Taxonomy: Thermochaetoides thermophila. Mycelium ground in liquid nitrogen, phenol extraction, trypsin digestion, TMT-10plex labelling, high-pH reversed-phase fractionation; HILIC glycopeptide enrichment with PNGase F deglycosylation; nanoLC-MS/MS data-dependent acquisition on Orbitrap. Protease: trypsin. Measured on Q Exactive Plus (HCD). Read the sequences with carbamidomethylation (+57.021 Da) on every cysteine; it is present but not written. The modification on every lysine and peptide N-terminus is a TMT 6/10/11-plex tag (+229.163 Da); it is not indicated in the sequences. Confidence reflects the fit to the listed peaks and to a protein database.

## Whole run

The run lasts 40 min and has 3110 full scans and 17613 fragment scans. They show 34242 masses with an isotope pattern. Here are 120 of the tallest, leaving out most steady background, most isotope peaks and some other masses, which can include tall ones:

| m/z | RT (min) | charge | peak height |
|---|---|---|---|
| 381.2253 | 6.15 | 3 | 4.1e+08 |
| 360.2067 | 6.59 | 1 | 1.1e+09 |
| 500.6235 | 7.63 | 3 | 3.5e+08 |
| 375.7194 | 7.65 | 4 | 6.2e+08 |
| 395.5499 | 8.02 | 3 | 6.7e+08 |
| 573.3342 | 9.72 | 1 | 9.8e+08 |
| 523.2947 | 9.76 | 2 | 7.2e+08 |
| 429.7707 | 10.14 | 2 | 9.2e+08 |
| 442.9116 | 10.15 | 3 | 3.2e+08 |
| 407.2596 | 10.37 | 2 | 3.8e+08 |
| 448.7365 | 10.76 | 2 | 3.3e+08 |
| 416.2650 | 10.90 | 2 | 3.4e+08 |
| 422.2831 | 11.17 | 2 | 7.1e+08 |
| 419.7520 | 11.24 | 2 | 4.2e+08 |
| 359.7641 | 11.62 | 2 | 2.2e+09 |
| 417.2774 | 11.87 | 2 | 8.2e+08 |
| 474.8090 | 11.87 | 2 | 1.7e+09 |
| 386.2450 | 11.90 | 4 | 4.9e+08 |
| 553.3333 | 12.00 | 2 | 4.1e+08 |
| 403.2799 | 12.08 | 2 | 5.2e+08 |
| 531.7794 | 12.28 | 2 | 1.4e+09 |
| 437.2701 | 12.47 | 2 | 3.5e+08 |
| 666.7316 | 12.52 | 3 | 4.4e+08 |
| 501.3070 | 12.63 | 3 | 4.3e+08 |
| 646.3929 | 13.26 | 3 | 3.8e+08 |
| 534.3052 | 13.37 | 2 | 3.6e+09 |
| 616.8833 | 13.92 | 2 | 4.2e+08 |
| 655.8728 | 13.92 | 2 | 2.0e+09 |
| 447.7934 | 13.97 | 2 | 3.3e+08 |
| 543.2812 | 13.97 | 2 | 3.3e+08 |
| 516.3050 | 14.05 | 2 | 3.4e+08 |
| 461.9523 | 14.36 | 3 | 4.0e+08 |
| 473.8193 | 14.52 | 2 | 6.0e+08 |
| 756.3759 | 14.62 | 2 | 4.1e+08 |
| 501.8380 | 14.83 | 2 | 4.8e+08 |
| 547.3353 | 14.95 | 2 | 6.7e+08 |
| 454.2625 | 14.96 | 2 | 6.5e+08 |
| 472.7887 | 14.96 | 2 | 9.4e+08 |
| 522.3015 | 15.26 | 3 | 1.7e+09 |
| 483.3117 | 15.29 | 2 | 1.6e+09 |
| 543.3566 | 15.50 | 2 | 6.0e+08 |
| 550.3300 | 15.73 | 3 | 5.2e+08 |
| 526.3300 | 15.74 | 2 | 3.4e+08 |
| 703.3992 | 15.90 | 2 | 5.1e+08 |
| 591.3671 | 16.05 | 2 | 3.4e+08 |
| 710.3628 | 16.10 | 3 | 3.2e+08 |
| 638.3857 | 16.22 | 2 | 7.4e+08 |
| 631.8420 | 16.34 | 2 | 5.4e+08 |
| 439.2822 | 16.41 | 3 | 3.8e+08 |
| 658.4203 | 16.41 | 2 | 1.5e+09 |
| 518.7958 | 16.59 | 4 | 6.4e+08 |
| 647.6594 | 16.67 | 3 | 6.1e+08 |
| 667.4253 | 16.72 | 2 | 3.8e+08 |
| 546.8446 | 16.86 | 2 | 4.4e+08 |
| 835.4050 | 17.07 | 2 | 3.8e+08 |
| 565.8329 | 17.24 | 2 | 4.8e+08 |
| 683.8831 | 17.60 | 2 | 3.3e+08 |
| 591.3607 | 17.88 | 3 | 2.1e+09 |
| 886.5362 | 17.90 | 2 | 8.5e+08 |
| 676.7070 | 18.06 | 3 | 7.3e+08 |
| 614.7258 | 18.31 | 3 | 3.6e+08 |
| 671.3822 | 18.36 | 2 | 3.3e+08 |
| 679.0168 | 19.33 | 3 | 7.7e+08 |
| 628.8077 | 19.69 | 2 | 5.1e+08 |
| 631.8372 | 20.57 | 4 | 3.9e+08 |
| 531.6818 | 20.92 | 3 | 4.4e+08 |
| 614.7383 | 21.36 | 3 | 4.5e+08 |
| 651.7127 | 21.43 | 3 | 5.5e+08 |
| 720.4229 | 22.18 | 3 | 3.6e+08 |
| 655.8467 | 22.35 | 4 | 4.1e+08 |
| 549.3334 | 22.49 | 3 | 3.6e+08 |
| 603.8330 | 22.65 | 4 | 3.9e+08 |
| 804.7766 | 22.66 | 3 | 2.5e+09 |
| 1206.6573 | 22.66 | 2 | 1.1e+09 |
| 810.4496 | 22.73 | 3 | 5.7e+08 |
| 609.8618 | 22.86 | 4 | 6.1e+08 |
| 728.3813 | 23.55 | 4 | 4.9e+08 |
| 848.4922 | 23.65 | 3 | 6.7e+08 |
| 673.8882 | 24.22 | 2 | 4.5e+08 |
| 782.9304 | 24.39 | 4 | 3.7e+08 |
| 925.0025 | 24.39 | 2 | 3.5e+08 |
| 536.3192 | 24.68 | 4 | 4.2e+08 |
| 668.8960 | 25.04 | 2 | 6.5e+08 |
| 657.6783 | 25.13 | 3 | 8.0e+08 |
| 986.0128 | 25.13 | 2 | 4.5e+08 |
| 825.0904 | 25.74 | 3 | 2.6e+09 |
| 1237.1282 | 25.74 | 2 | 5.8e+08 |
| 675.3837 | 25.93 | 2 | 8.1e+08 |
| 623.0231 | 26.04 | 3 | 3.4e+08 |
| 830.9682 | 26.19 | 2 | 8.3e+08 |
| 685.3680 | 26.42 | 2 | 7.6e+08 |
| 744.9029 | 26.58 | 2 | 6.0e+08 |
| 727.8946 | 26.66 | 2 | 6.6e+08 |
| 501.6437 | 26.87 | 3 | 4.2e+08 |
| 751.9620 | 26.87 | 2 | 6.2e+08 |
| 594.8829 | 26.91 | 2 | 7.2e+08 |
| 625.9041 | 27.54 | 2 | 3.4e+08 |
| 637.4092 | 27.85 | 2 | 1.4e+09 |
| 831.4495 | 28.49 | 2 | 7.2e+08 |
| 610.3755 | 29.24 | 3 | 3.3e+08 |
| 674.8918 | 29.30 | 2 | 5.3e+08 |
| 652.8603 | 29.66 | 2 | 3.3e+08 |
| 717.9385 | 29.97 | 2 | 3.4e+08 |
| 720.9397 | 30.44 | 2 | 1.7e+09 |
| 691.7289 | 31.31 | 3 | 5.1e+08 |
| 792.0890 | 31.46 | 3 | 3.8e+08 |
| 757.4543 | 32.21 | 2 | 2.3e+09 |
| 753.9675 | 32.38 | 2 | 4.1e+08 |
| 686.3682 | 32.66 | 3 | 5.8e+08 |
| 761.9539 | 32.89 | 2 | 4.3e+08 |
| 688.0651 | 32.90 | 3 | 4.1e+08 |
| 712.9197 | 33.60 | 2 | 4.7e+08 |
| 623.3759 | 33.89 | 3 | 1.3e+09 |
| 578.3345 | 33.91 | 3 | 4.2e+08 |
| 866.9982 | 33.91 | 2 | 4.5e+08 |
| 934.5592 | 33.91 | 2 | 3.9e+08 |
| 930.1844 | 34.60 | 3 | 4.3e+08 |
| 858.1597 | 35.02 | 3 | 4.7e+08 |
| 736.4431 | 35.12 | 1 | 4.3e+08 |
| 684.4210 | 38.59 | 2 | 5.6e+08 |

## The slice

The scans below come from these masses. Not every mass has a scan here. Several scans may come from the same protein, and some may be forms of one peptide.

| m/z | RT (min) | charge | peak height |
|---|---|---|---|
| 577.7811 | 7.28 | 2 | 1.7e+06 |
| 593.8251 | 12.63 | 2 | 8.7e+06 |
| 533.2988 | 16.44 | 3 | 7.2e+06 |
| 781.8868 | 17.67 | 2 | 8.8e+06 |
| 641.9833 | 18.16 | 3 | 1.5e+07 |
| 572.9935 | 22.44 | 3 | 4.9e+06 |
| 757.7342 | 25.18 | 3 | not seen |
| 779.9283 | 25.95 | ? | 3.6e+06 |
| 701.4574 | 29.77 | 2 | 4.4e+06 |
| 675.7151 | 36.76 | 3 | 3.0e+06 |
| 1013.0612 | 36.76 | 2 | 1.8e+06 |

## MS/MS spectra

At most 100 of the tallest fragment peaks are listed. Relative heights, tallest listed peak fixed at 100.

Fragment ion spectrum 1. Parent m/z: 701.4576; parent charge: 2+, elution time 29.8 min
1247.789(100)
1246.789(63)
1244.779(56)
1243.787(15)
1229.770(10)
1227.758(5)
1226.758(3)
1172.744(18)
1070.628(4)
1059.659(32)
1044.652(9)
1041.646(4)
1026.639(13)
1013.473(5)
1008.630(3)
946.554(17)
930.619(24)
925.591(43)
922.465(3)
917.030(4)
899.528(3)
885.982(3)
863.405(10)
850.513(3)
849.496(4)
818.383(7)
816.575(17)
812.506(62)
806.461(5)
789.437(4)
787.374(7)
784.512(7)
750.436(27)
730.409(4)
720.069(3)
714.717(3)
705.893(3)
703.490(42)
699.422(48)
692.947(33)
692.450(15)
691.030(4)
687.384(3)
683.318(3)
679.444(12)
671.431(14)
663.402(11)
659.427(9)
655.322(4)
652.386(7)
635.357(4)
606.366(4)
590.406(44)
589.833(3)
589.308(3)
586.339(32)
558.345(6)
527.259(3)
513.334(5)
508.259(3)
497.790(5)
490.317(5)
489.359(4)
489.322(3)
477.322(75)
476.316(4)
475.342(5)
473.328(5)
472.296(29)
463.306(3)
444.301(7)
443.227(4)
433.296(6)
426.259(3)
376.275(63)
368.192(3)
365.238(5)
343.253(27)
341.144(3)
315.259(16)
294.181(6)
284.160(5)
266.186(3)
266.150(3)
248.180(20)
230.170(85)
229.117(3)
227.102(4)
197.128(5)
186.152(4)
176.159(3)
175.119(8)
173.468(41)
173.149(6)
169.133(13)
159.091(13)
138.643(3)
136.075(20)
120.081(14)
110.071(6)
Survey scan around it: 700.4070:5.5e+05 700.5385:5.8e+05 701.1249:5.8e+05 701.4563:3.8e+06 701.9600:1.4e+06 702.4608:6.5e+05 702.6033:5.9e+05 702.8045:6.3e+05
Peaks accounted for:
  376.275 y1 +K
  477.322 y2 +T
  590.406 y3 +I
  703.490 y4 +L
  816.575 y5 +L
  930.619 y6 +N
  1059.659 y7 +E
  343.253 b1 +L
  472.296 b2 +E
  586.339 b3 +N
  699.422 b4 +L
  812.506 b5 +L
  925.591 b6 +I
  1026.639 b7 +T
  1041.646 y7-H2O
  1008.630 b7-H2O
  315.259 a1
  444.301 a2
  558.345 a3
  671.431 a4
  784.512 a5
  692.450 parent-H2O++
  692.947 parent-NH3++
  230.170 intact tag
Candidate sequences:
1. LENLLITK [99%]

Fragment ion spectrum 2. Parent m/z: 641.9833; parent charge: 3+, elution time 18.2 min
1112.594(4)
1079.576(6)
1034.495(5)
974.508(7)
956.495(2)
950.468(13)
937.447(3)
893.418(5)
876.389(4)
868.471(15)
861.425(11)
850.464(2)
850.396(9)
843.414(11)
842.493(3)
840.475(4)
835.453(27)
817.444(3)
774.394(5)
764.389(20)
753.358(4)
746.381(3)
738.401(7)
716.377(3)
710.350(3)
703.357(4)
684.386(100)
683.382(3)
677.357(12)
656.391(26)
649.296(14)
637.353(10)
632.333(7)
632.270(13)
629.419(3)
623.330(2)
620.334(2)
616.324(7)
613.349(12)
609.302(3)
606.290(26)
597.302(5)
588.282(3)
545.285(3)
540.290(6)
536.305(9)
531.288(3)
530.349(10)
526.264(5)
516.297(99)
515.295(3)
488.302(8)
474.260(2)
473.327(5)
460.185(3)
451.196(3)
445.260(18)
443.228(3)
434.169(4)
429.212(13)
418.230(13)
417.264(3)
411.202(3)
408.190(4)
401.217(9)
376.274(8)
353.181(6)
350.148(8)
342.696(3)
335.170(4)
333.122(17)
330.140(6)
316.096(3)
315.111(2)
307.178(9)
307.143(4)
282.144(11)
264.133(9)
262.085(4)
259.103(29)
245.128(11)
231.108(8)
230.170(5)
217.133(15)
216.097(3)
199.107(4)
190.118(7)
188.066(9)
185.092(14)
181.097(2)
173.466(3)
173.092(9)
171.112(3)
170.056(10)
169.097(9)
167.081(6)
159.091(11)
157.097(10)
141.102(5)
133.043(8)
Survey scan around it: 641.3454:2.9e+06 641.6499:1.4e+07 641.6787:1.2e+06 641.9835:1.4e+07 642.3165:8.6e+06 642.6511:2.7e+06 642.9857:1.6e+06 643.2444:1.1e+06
Peaks accounted for: none
Candidate sequences: unidentified

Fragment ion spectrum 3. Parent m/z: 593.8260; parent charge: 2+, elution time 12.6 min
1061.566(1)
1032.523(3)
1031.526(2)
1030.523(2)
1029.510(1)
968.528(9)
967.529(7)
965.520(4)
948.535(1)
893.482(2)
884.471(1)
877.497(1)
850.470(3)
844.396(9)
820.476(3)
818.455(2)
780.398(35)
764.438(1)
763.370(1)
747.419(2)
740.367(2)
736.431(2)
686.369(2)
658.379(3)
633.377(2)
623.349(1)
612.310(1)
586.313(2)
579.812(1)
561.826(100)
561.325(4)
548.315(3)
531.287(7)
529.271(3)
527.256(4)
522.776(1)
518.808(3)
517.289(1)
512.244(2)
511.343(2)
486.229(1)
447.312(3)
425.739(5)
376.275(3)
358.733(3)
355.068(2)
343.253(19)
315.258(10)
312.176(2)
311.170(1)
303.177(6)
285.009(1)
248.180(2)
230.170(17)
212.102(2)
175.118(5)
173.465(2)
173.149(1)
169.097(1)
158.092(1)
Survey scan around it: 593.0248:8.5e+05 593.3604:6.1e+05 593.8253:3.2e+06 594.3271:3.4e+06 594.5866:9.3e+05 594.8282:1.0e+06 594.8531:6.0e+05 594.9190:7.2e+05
Peaks accounted for:
  175.118 y1 +R
  303.177 y3 +GA
  529.271 y5 +PE
  844.396 y8 +PAM[Oxidation]
  343.253 b1 +L
  511.343 b3 +PA
  658.379 b4 +M[Oxidation]
  884.471 b6 +PE
  158.092 y1-NH3
  512.244 y5-NH3
  612.310 y6-CH4SO
  780.398 y8-CH4SO
  820.476 b6-CH4SO
  877.497 b7-CH4SO
  948.535 b8-CH4SO
  315.258 a1
  561.826 parent-CH4SO++
  230.170 intact tag
Candidate sequences:
1. LPAM[Oxidation]PEGAR [99%]

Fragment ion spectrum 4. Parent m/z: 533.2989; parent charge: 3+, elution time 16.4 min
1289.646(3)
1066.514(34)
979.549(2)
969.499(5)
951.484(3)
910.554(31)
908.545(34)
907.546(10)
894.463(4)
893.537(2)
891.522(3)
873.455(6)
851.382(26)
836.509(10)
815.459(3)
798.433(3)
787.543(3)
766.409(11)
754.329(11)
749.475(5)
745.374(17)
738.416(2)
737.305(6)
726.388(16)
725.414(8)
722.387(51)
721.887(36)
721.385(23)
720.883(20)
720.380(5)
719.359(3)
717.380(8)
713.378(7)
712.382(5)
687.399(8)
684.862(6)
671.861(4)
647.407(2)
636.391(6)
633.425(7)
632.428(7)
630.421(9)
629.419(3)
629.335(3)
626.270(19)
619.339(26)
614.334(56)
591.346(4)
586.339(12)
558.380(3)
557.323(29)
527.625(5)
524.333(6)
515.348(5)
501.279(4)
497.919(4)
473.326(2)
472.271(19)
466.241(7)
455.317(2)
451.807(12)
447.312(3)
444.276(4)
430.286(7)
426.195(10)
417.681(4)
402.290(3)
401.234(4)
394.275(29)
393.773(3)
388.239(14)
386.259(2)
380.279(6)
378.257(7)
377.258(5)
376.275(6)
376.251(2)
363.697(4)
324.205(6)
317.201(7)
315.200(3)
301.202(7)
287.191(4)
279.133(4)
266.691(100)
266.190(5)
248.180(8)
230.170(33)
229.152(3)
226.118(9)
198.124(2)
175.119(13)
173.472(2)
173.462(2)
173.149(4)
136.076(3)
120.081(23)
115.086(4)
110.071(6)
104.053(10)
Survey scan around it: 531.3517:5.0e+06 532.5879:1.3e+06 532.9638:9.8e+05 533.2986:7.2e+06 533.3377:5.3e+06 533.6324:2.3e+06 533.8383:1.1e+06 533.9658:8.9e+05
Peaks accounted for:
  175.119 y1 +R
  266.691 y2++ +K
  647.407 y3 +N[Deamidated]
  324.205 y3++
  979.549 y6 +FQG
  287.191 b1 +G
  401.234 b2 +N
  472.271 b3 +A
  619.339 b4 +F
  766.409 b5 +F
  894.463 b6 +Q
  951.484 b7 +G
  1066.514 b8 +N[Deamidated]
  712.382 b9++ +K
  515.348 y2-NH3
  687.399 y4-NH3
  815.459 y5-NH3
  444.276 a3
  591.346 a4
  738.416 a5
  527.625 parent-NH3+++
  120.081 imm. F
  230.170 intact tag
Candidate sequences:
1. GNAFFQGN[Deamidated]KR [99%]

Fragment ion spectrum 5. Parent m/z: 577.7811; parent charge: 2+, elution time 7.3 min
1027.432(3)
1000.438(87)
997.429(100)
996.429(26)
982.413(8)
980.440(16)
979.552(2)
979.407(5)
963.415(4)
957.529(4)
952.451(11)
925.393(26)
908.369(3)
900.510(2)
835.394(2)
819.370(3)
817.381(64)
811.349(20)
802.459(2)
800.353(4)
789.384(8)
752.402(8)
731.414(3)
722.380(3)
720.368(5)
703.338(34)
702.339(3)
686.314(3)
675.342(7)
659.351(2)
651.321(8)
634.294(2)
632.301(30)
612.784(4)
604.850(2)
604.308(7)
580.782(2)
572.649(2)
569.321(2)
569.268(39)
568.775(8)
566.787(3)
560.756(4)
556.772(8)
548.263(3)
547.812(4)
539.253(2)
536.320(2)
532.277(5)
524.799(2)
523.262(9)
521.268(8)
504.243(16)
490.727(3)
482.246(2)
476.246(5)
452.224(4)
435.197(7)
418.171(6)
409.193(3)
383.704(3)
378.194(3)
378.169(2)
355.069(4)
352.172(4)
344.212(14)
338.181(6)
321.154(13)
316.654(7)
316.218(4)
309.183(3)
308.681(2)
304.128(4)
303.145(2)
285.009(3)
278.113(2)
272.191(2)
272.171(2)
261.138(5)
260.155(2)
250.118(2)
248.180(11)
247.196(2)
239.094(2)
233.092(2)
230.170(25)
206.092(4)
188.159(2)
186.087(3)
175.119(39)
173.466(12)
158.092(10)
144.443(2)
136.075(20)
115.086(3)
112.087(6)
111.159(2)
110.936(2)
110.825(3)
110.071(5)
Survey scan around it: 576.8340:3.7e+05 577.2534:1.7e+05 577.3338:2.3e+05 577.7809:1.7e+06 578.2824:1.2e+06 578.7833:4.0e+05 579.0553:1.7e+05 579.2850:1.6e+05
Peaks accounted for:
  175.119 y1 +R
  338.181 y2 +Y
  452.224 y3 +N
  523.262 y4 +A
  651.321 y5 +Q
  811.349 y6 +C
  344.212 b1 +N
  504.243 b2 +C
  632.301 b3 +Q
  703.338 b4 +A
  817.381 b5 +N
  980.440 b6 +Y
  158.092 y1-NH3
  321.154 y2-NH3
  435.197 y3-NH3
  634.294 y5-NH3
  686.314 b4-NH3
  800.353 b5-NH3
  963.415 b6-NH3
  316.218 a1
  476.246 a2
  604.308 a3
  675.342 a4
  789.384 a5
  952.451 a6
  568.775 parent-H2O++
  569.268 parent-NH3++
  186.087 int(AN)
  250.118 int(NY-CO)
  278.113 int(NY)
  112.087 imm. R-NH3
  136.075 imm. Y
  230.170 intact tag
Candidate sequences:
1. NCQANYR [99%]

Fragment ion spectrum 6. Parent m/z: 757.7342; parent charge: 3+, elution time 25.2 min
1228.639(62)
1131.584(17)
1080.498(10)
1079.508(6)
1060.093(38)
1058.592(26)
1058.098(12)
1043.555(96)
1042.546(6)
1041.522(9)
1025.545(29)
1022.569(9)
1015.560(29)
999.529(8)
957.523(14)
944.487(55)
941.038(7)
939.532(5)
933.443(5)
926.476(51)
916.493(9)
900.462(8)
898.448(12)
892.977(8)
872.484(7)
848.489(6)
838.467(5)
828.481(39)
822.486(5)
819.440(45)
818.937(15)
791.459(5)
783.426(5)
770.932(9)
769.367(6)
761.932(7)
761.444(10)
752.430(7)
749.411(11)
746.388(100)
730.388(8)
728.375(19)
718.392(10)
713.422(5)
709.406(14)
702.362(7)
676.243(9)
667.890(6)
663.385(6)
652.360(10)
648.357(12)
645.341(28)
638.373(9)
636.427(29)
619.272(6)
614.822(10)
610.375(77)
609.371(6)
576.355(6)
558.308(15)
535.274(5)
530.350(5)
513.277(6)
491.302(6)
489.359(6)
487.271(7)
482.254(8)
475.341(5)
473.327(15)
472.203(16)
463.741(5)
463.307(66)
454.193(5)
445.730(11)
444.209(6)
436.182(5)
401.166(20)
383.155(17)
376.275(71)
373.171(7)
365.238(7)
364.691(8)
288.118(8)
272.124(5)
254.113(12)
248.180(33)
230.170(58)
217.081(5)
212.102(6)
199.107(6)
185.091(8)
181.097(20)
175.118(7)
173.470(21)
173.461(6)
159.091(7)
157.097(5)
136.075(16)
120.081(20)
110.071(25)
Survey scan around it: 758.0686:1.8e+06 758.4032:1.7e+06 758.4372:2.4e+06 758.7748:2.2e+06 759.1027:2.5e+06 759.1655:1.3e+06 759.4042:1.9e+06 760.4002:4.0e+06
Peaks accounted for:
  376.275 y1 +K
  463.307 y2 +S
  610.375 y3 +F
  828.481 y5 +AF
  957.523 y6 +E
  1131.584 y8 +SS
  1228.639 y9 +P
  614.822 y9++
  487.271 b2 +EQ
  558.308 b3 +A
  645.341 b4 +S
  746.388 b5 +T
  944.487 b7 +PT
  1043.555 b8 +V
  728.375 b5-H2O
  926.476 b7-H2O
  1025.545 b8-H2O
  718.392 a5
  916.493 a7
  1015.560 a8
  157.097 int(PS-CO)
  181.097 int(TP-H2O)
  185.091 int(PS)
  199.107 int(TP)
  217.081 int(SE)
  254.113 int(PSS-H2O)
  272.124 int(PSS)
  288.118 int(SEA)
  401.166 int(PSSE)
  472.203 int(PSSEA)
  619.272 int(PSSEAF)
  120.081 imm. F
  230.170 intact tag
Candidate sequences:
1. EQASTPTVPSSEAFFSK [99%]

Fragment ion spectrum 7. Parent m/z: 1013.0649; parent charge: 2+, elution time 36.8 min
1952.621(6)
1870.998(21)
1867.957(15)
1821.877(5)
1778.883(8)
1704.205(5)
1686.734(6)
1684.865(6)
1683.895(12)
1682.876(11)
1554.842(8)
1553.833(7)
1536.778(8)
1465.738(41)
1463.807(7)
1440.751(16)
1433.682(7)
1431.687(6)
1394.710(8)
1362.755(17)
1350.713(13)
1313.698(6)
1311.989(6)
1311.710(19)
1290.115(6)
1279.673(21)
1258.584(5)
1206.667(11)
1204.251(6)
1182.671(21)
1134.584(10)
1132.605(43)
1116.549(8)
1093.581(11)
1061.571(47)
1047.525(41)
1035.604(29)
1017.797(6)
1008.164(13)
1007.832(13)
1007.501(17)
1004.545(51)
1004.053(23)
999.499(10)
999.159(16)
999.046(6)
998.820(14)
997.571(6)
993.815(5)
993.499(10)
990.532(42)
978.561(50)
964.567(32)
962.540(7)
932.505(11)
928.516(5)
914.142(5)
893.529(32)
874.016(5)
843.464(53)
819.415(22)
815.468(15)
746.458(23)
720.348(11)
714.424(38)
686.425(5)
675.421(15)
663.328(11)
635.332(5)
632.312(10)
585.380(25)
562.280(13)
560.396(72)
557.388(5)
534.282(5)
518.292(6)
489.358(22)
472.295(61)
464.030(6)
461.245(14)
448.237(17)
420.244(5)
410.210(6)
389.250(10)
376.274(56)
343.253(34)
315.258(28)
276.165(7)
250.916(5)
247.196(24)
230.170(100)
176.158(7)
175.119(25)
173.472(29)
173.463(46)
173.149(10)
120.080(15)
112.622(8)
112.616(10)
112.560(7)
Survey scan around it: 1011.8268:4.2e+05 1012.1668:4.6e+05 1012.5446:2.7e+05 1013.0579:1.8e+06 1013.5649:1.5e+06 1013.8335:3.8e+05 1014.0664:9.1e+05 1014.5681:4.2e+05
Peaks accounted for:
  376.274 y1 +K
  489.358 y2 +L
  560.396 y3 +A
  675.421 y4 +N[Deamidated]
  746.458 y5 +A
  893.529 y6 +F
  964.567 y7 +A
  1035.604 y8 +A
  1182.671 y9 +F
  1311.710 y10 +E
  1440.751 y11 +E
  1553.833 y12 +L
  1682.876 y13 +E
  343.253 b1 +I
  472.295 b2 +E
  585.380 b3 +L
  714.424 b4 +E
  843.464 b5 +E
  990.532 b6 +F
  1061.571 b7 +A
  1132.605 b8 +A
  1279.673 b9 +F
  1350.713 b10 +A
  1465.738 b11 +N[Deamidated]
  1536.778 b12 +A
  315.258 a1
  557.388 a3
  686.425 a4
  815.468 a5
  962.540 a6
  1004.053 parent-H2O++
  1004.545 parent-NH3++
  120.080 imm. F
  230.170 intact tag
  1554.842 y12 13C
Candidate sequences:
1. IELEEFAAFAN[Deamidated]ALK [99%]

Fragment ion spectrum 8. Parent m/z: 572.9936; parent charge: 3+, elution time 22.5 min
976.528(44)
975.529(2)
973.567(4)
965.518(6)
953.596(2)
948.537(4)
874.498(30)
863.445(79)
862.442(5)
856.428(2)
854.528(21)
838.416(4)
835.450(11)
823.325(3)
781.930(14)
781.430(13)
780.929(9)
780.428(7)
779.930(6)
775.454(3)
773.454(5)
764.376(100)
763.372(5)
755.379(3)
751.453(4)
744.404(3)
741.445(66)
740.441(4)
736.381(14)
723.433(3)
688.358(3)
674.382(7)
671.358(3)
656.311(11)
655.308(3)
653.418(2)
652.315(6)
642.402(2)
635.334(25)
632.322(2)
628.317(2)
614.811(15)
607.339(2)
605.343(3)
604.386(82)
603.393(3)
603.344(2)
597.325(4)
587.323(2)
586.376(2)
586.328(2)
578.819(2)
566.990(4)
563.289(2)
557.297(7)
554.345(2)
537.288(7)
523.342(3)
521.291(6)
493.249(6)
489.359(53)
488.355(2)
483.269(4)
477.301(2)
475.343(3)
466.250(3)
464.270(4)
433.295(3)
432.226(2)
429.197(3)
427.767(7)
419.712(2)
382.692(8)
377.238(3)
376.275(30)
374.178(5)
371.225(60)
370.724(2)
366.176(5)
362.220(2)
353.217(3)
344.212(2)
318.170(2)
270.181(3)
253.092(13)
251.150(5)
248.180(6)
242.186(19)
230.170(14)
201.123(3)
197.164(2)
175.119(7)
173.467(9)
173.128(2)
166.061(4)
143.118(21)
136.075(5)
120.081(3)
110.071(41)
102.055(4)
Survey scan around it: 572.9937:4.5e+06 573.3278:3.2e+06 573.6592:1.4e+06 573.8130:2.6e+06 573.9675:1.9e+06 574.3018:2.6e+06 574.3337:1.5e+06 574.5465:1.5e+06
Peaks accounted for:
  376.275 y1 +K
  489.359 y2 +L
  604.386 y3 +D
  741.445 y4 +H
  371.225 y4++
  854.528 y5 +I
  427.767 y5++
  953.596 y6 +V
  477.301 y6++
  377.238 b1 +F
  464.270 b2 +S
  521.291 b3 +G
  635.334 b4 +N
  764.376 b5 +E
  863.445 b6 +V
  976.528 b7 +I
  557.297 b8++ +H
  614.811 b9++ +D
  671.358 b10++ +L
  586.376 y3-H2O
  723.433 y4-H2O
  362.220 y4-H2O++
  607.339 a4
  736.381 a5
  835.450 a6
  948.537 a7
  566.990 parent-H2O+++
  251.150 int(IH)
  253.092 int(HD)
  366.176 int(IHD)
  102.055 imm. E
  110.071 imm. H
  120.081 imm. F
  230.170 intact tag
Candidate sequences:
1. FSGNEVIHDLK [99%]

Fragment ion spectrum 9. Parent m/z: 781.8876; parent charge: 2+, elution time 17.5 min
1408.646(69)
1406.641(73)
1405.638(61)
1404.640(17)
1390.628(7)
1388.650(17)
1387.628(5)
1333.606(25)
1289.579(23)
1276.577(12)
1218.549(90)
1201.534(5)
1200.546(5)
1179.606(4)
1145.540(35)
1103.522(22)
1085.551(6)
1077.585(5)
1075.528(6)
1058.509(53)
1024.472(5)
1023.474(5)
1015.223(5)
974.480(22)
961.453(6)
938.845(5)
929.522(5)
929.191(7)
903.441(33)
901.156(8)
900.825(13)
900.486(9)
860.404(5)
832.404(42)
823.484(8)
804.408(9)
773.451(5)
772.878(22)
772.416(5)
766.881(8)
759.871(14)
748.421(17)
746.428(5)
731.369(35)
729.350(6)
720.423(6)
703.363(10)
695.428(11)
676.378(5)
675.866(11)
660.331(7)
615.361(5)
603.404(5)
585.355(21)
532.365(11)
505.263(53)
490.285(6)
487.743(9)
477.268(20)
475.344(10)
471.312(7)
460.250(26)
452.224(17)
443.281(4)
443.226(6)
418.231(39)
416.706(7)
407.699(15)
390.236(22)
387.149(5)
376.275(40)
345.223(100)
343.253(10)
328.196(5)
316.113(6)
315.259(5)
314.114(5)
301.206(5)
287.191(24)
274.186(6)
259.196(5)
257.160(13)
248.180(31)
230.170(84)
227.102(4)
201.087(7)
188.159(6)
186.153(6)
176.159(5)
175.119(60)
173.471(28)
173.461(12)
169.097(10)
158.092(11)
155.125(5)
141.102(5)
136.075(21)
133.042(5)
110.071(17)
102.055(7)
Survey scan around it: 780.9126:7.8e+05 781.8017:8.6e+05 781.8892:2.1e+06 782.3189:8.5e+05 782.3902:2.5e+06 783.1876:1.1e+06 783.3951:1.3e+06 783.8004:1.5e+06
Peaks accounted for:
  175.119 y1 +R
  274.186 y2 +V
  345.223 y3 +A
  460.250 y4 +D
  660.331 y6 +AE
  731.369 y7 +A
  860.404 y8 +E
  961.453 y9 +T
  1058.509 y10 +P
  1145.540 y11 +S
  1276.577 y12 +M
  287.191 b1 +G
  418.231 b2 +M
  505.263 b3 +S
  703.363 b5 +PT
  832.404 b6 +E
  903.441 b7 +A
  974.480 b8 +A
  1103.522 b9 +E
  1218.549 b10 +D
  1289.579 b11 +A
  1388.650 b12 +V
  158.092 y1-NH3
  257.160 y2-NH3
  328.196 y3-NH3
  443.226 y4-NH3
  1200.546 b10-H2O
  259.196 a1
  390.236 a2
  477.268 a3
  804.408 a6
  1075.528 a9
  772.878 parent-H2O++
  201.087 int(EA)
  316.113 int(AED)
  387.149 int(AAED)
  102.055 imm. E
  230.170 intact tag
Candidate sequences:
1. GMSPTEAAEDAVR [99%]

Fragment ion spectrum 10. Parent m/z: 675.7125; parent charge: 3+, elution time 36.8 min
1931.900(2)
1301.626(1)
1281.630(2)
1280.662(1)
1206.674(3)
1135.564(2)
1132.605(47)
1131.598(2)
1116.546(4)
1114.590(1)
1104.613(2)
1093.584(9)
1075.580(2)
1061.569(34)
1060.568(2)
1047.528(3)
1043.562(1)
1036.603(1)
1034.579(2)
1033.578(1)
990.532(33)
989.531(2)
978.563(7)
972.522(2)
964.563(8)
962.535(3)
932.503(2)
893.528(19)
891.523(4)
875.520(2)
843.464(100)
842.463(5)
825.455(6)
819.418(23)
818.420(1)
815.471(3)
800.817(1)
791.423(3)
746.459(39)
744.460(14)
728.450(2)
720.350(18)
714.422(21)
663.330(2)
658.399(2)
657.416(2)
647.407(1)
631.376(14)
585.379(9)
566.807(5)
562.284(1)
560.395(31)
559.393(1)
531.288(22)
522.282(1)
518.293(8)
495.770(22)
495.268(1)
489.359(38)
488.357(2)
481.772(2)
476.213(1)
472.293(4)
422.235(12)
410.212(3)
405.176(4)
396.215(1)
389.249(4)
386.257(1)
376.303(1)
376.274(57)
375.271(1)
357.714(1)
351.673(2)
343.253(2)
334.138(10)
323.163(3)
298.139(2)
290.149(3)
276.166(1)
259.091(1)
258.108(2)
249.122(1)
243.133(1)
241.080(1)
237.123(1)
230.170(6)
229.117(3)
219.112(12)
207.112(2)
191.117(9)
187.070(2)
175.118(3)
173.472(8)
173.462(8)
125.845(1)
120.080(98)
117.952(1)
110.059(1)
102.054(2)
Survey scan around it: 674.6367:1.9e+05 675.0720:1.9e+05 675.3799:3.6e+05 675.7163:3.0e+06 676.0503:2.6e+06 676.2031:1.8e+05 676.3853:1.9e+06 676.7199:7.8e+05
The same neutral mass as scan 7, in a different charge state and at about the same time. Recurring here: that scan's b7, b8, y1, y2, y3, y5, y6 and y7.
Peaks accounted for:
  376.274 y1 +K
  489.359 y2 +L
  560.395 y3 +A
  746.459 y5 +AN[Deamidated]
  893.528 y6 +F
  964.563 y7 +A
  343.253 b1 +I
  472.293 b2 +E
  585.379 b3 +L
  714.422 b4 +E
  843.464 b5 +E
  990.532 b6 +F
  1061.569 b7 +A
  1132.605 b8 +A
  657.416 y4-H2O
  658.399 y4-NH3
  825.455 b5-H2O
  972.522 b6-H2O
  1043.562 b7-H2O
  1114.590 b8-H2O
  815.471 a5
  962.535 a6
  1033.578 a7
  1104.613 a8
  187.070 int(AN[Deamidated])
  191.117 int(FA-CO)
  219.112 int(FA)
  241.080 int(EE-H2O)
  243.133 int(EL)
  258.108 int(AN[Deamidated]A)
  259.091 int(EE)
  290.149 int(FAA)
  334.138 int(FAN[Deamidated])
  405.176 int(AFAN[Deamidated])
  102.054 imm. E
  120.080 imm. F
  230.170 intact tag
Candidate sequences:
1. IELEEFAAFAN[Deamidated]ALK [99%]

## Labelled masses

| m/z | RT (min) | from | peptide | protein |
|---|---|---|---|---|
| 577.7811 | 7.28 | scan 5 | NCQANYR | Asparaginase-like protein (G0S305) |
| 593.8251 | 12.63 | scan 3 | LPAM[Oxidation]PEGAR | 1,3-beta-glucanosyltransferase (G0S6S8) |
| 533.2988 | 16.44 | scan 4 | GNAFFQGN[Deamidated]KR | 1,3-beta-glucanosyltransferase (G0S6S8) |
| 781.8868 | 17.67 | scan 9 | GMSPTEAAEDAVR | Asparaginase-like protein (G0S305) |
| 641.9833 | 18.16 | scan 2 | unknown | - |
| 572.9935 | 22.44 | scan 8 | FSGNEVIHDLK | 1,3-beta-glucanosyltransferase (G0S6S8) |
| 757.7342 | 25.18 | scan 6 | EQASTPTVPSSEAFFSK | Protein kinase domain-containing protein (G0S0Y9) |
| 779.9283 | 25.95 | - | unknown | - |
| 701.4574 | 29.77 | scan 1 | LENLLITK | Protein kinase domain-containing protein (G0S0Y9) |
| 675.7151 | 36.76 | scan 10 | IELEEFAAFAN[Deamidated]ALK | 1,3-beta-glucanosyltransferase (G0S6S8) |
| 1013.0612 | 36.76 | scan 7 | IELEEFAAFAN[Deamidated]ALK | 1,3-beta-glucanosyltransferase (G0S6S8) |

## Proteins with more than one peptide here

- Scans 1 and 6: 2 peptides of Protein kinase domain-containing protein (CTHT_0011720, G0S0Y9, Chaetomium thermophilum). These scans cover residues 237-253 and 488-495 of its 721 residues.
- Scans 3, 4, 7, 8 and 10: 4 peptides of 1,3-beta-glucanosyltransferase (CTHT_0035460, G0S6S8, Chaetomium thermophilum). These scans cover residues 39-48, 159-169, 324-337 and 371-379 of its 453 residues.
- Scans 5 and 9: 2 peptides of Asparaginase-like protein (CTHT_0019190, G0S305, Chaetomium thermophilum). These scans cover residues 165-171 and 283-295 of its 352 residues.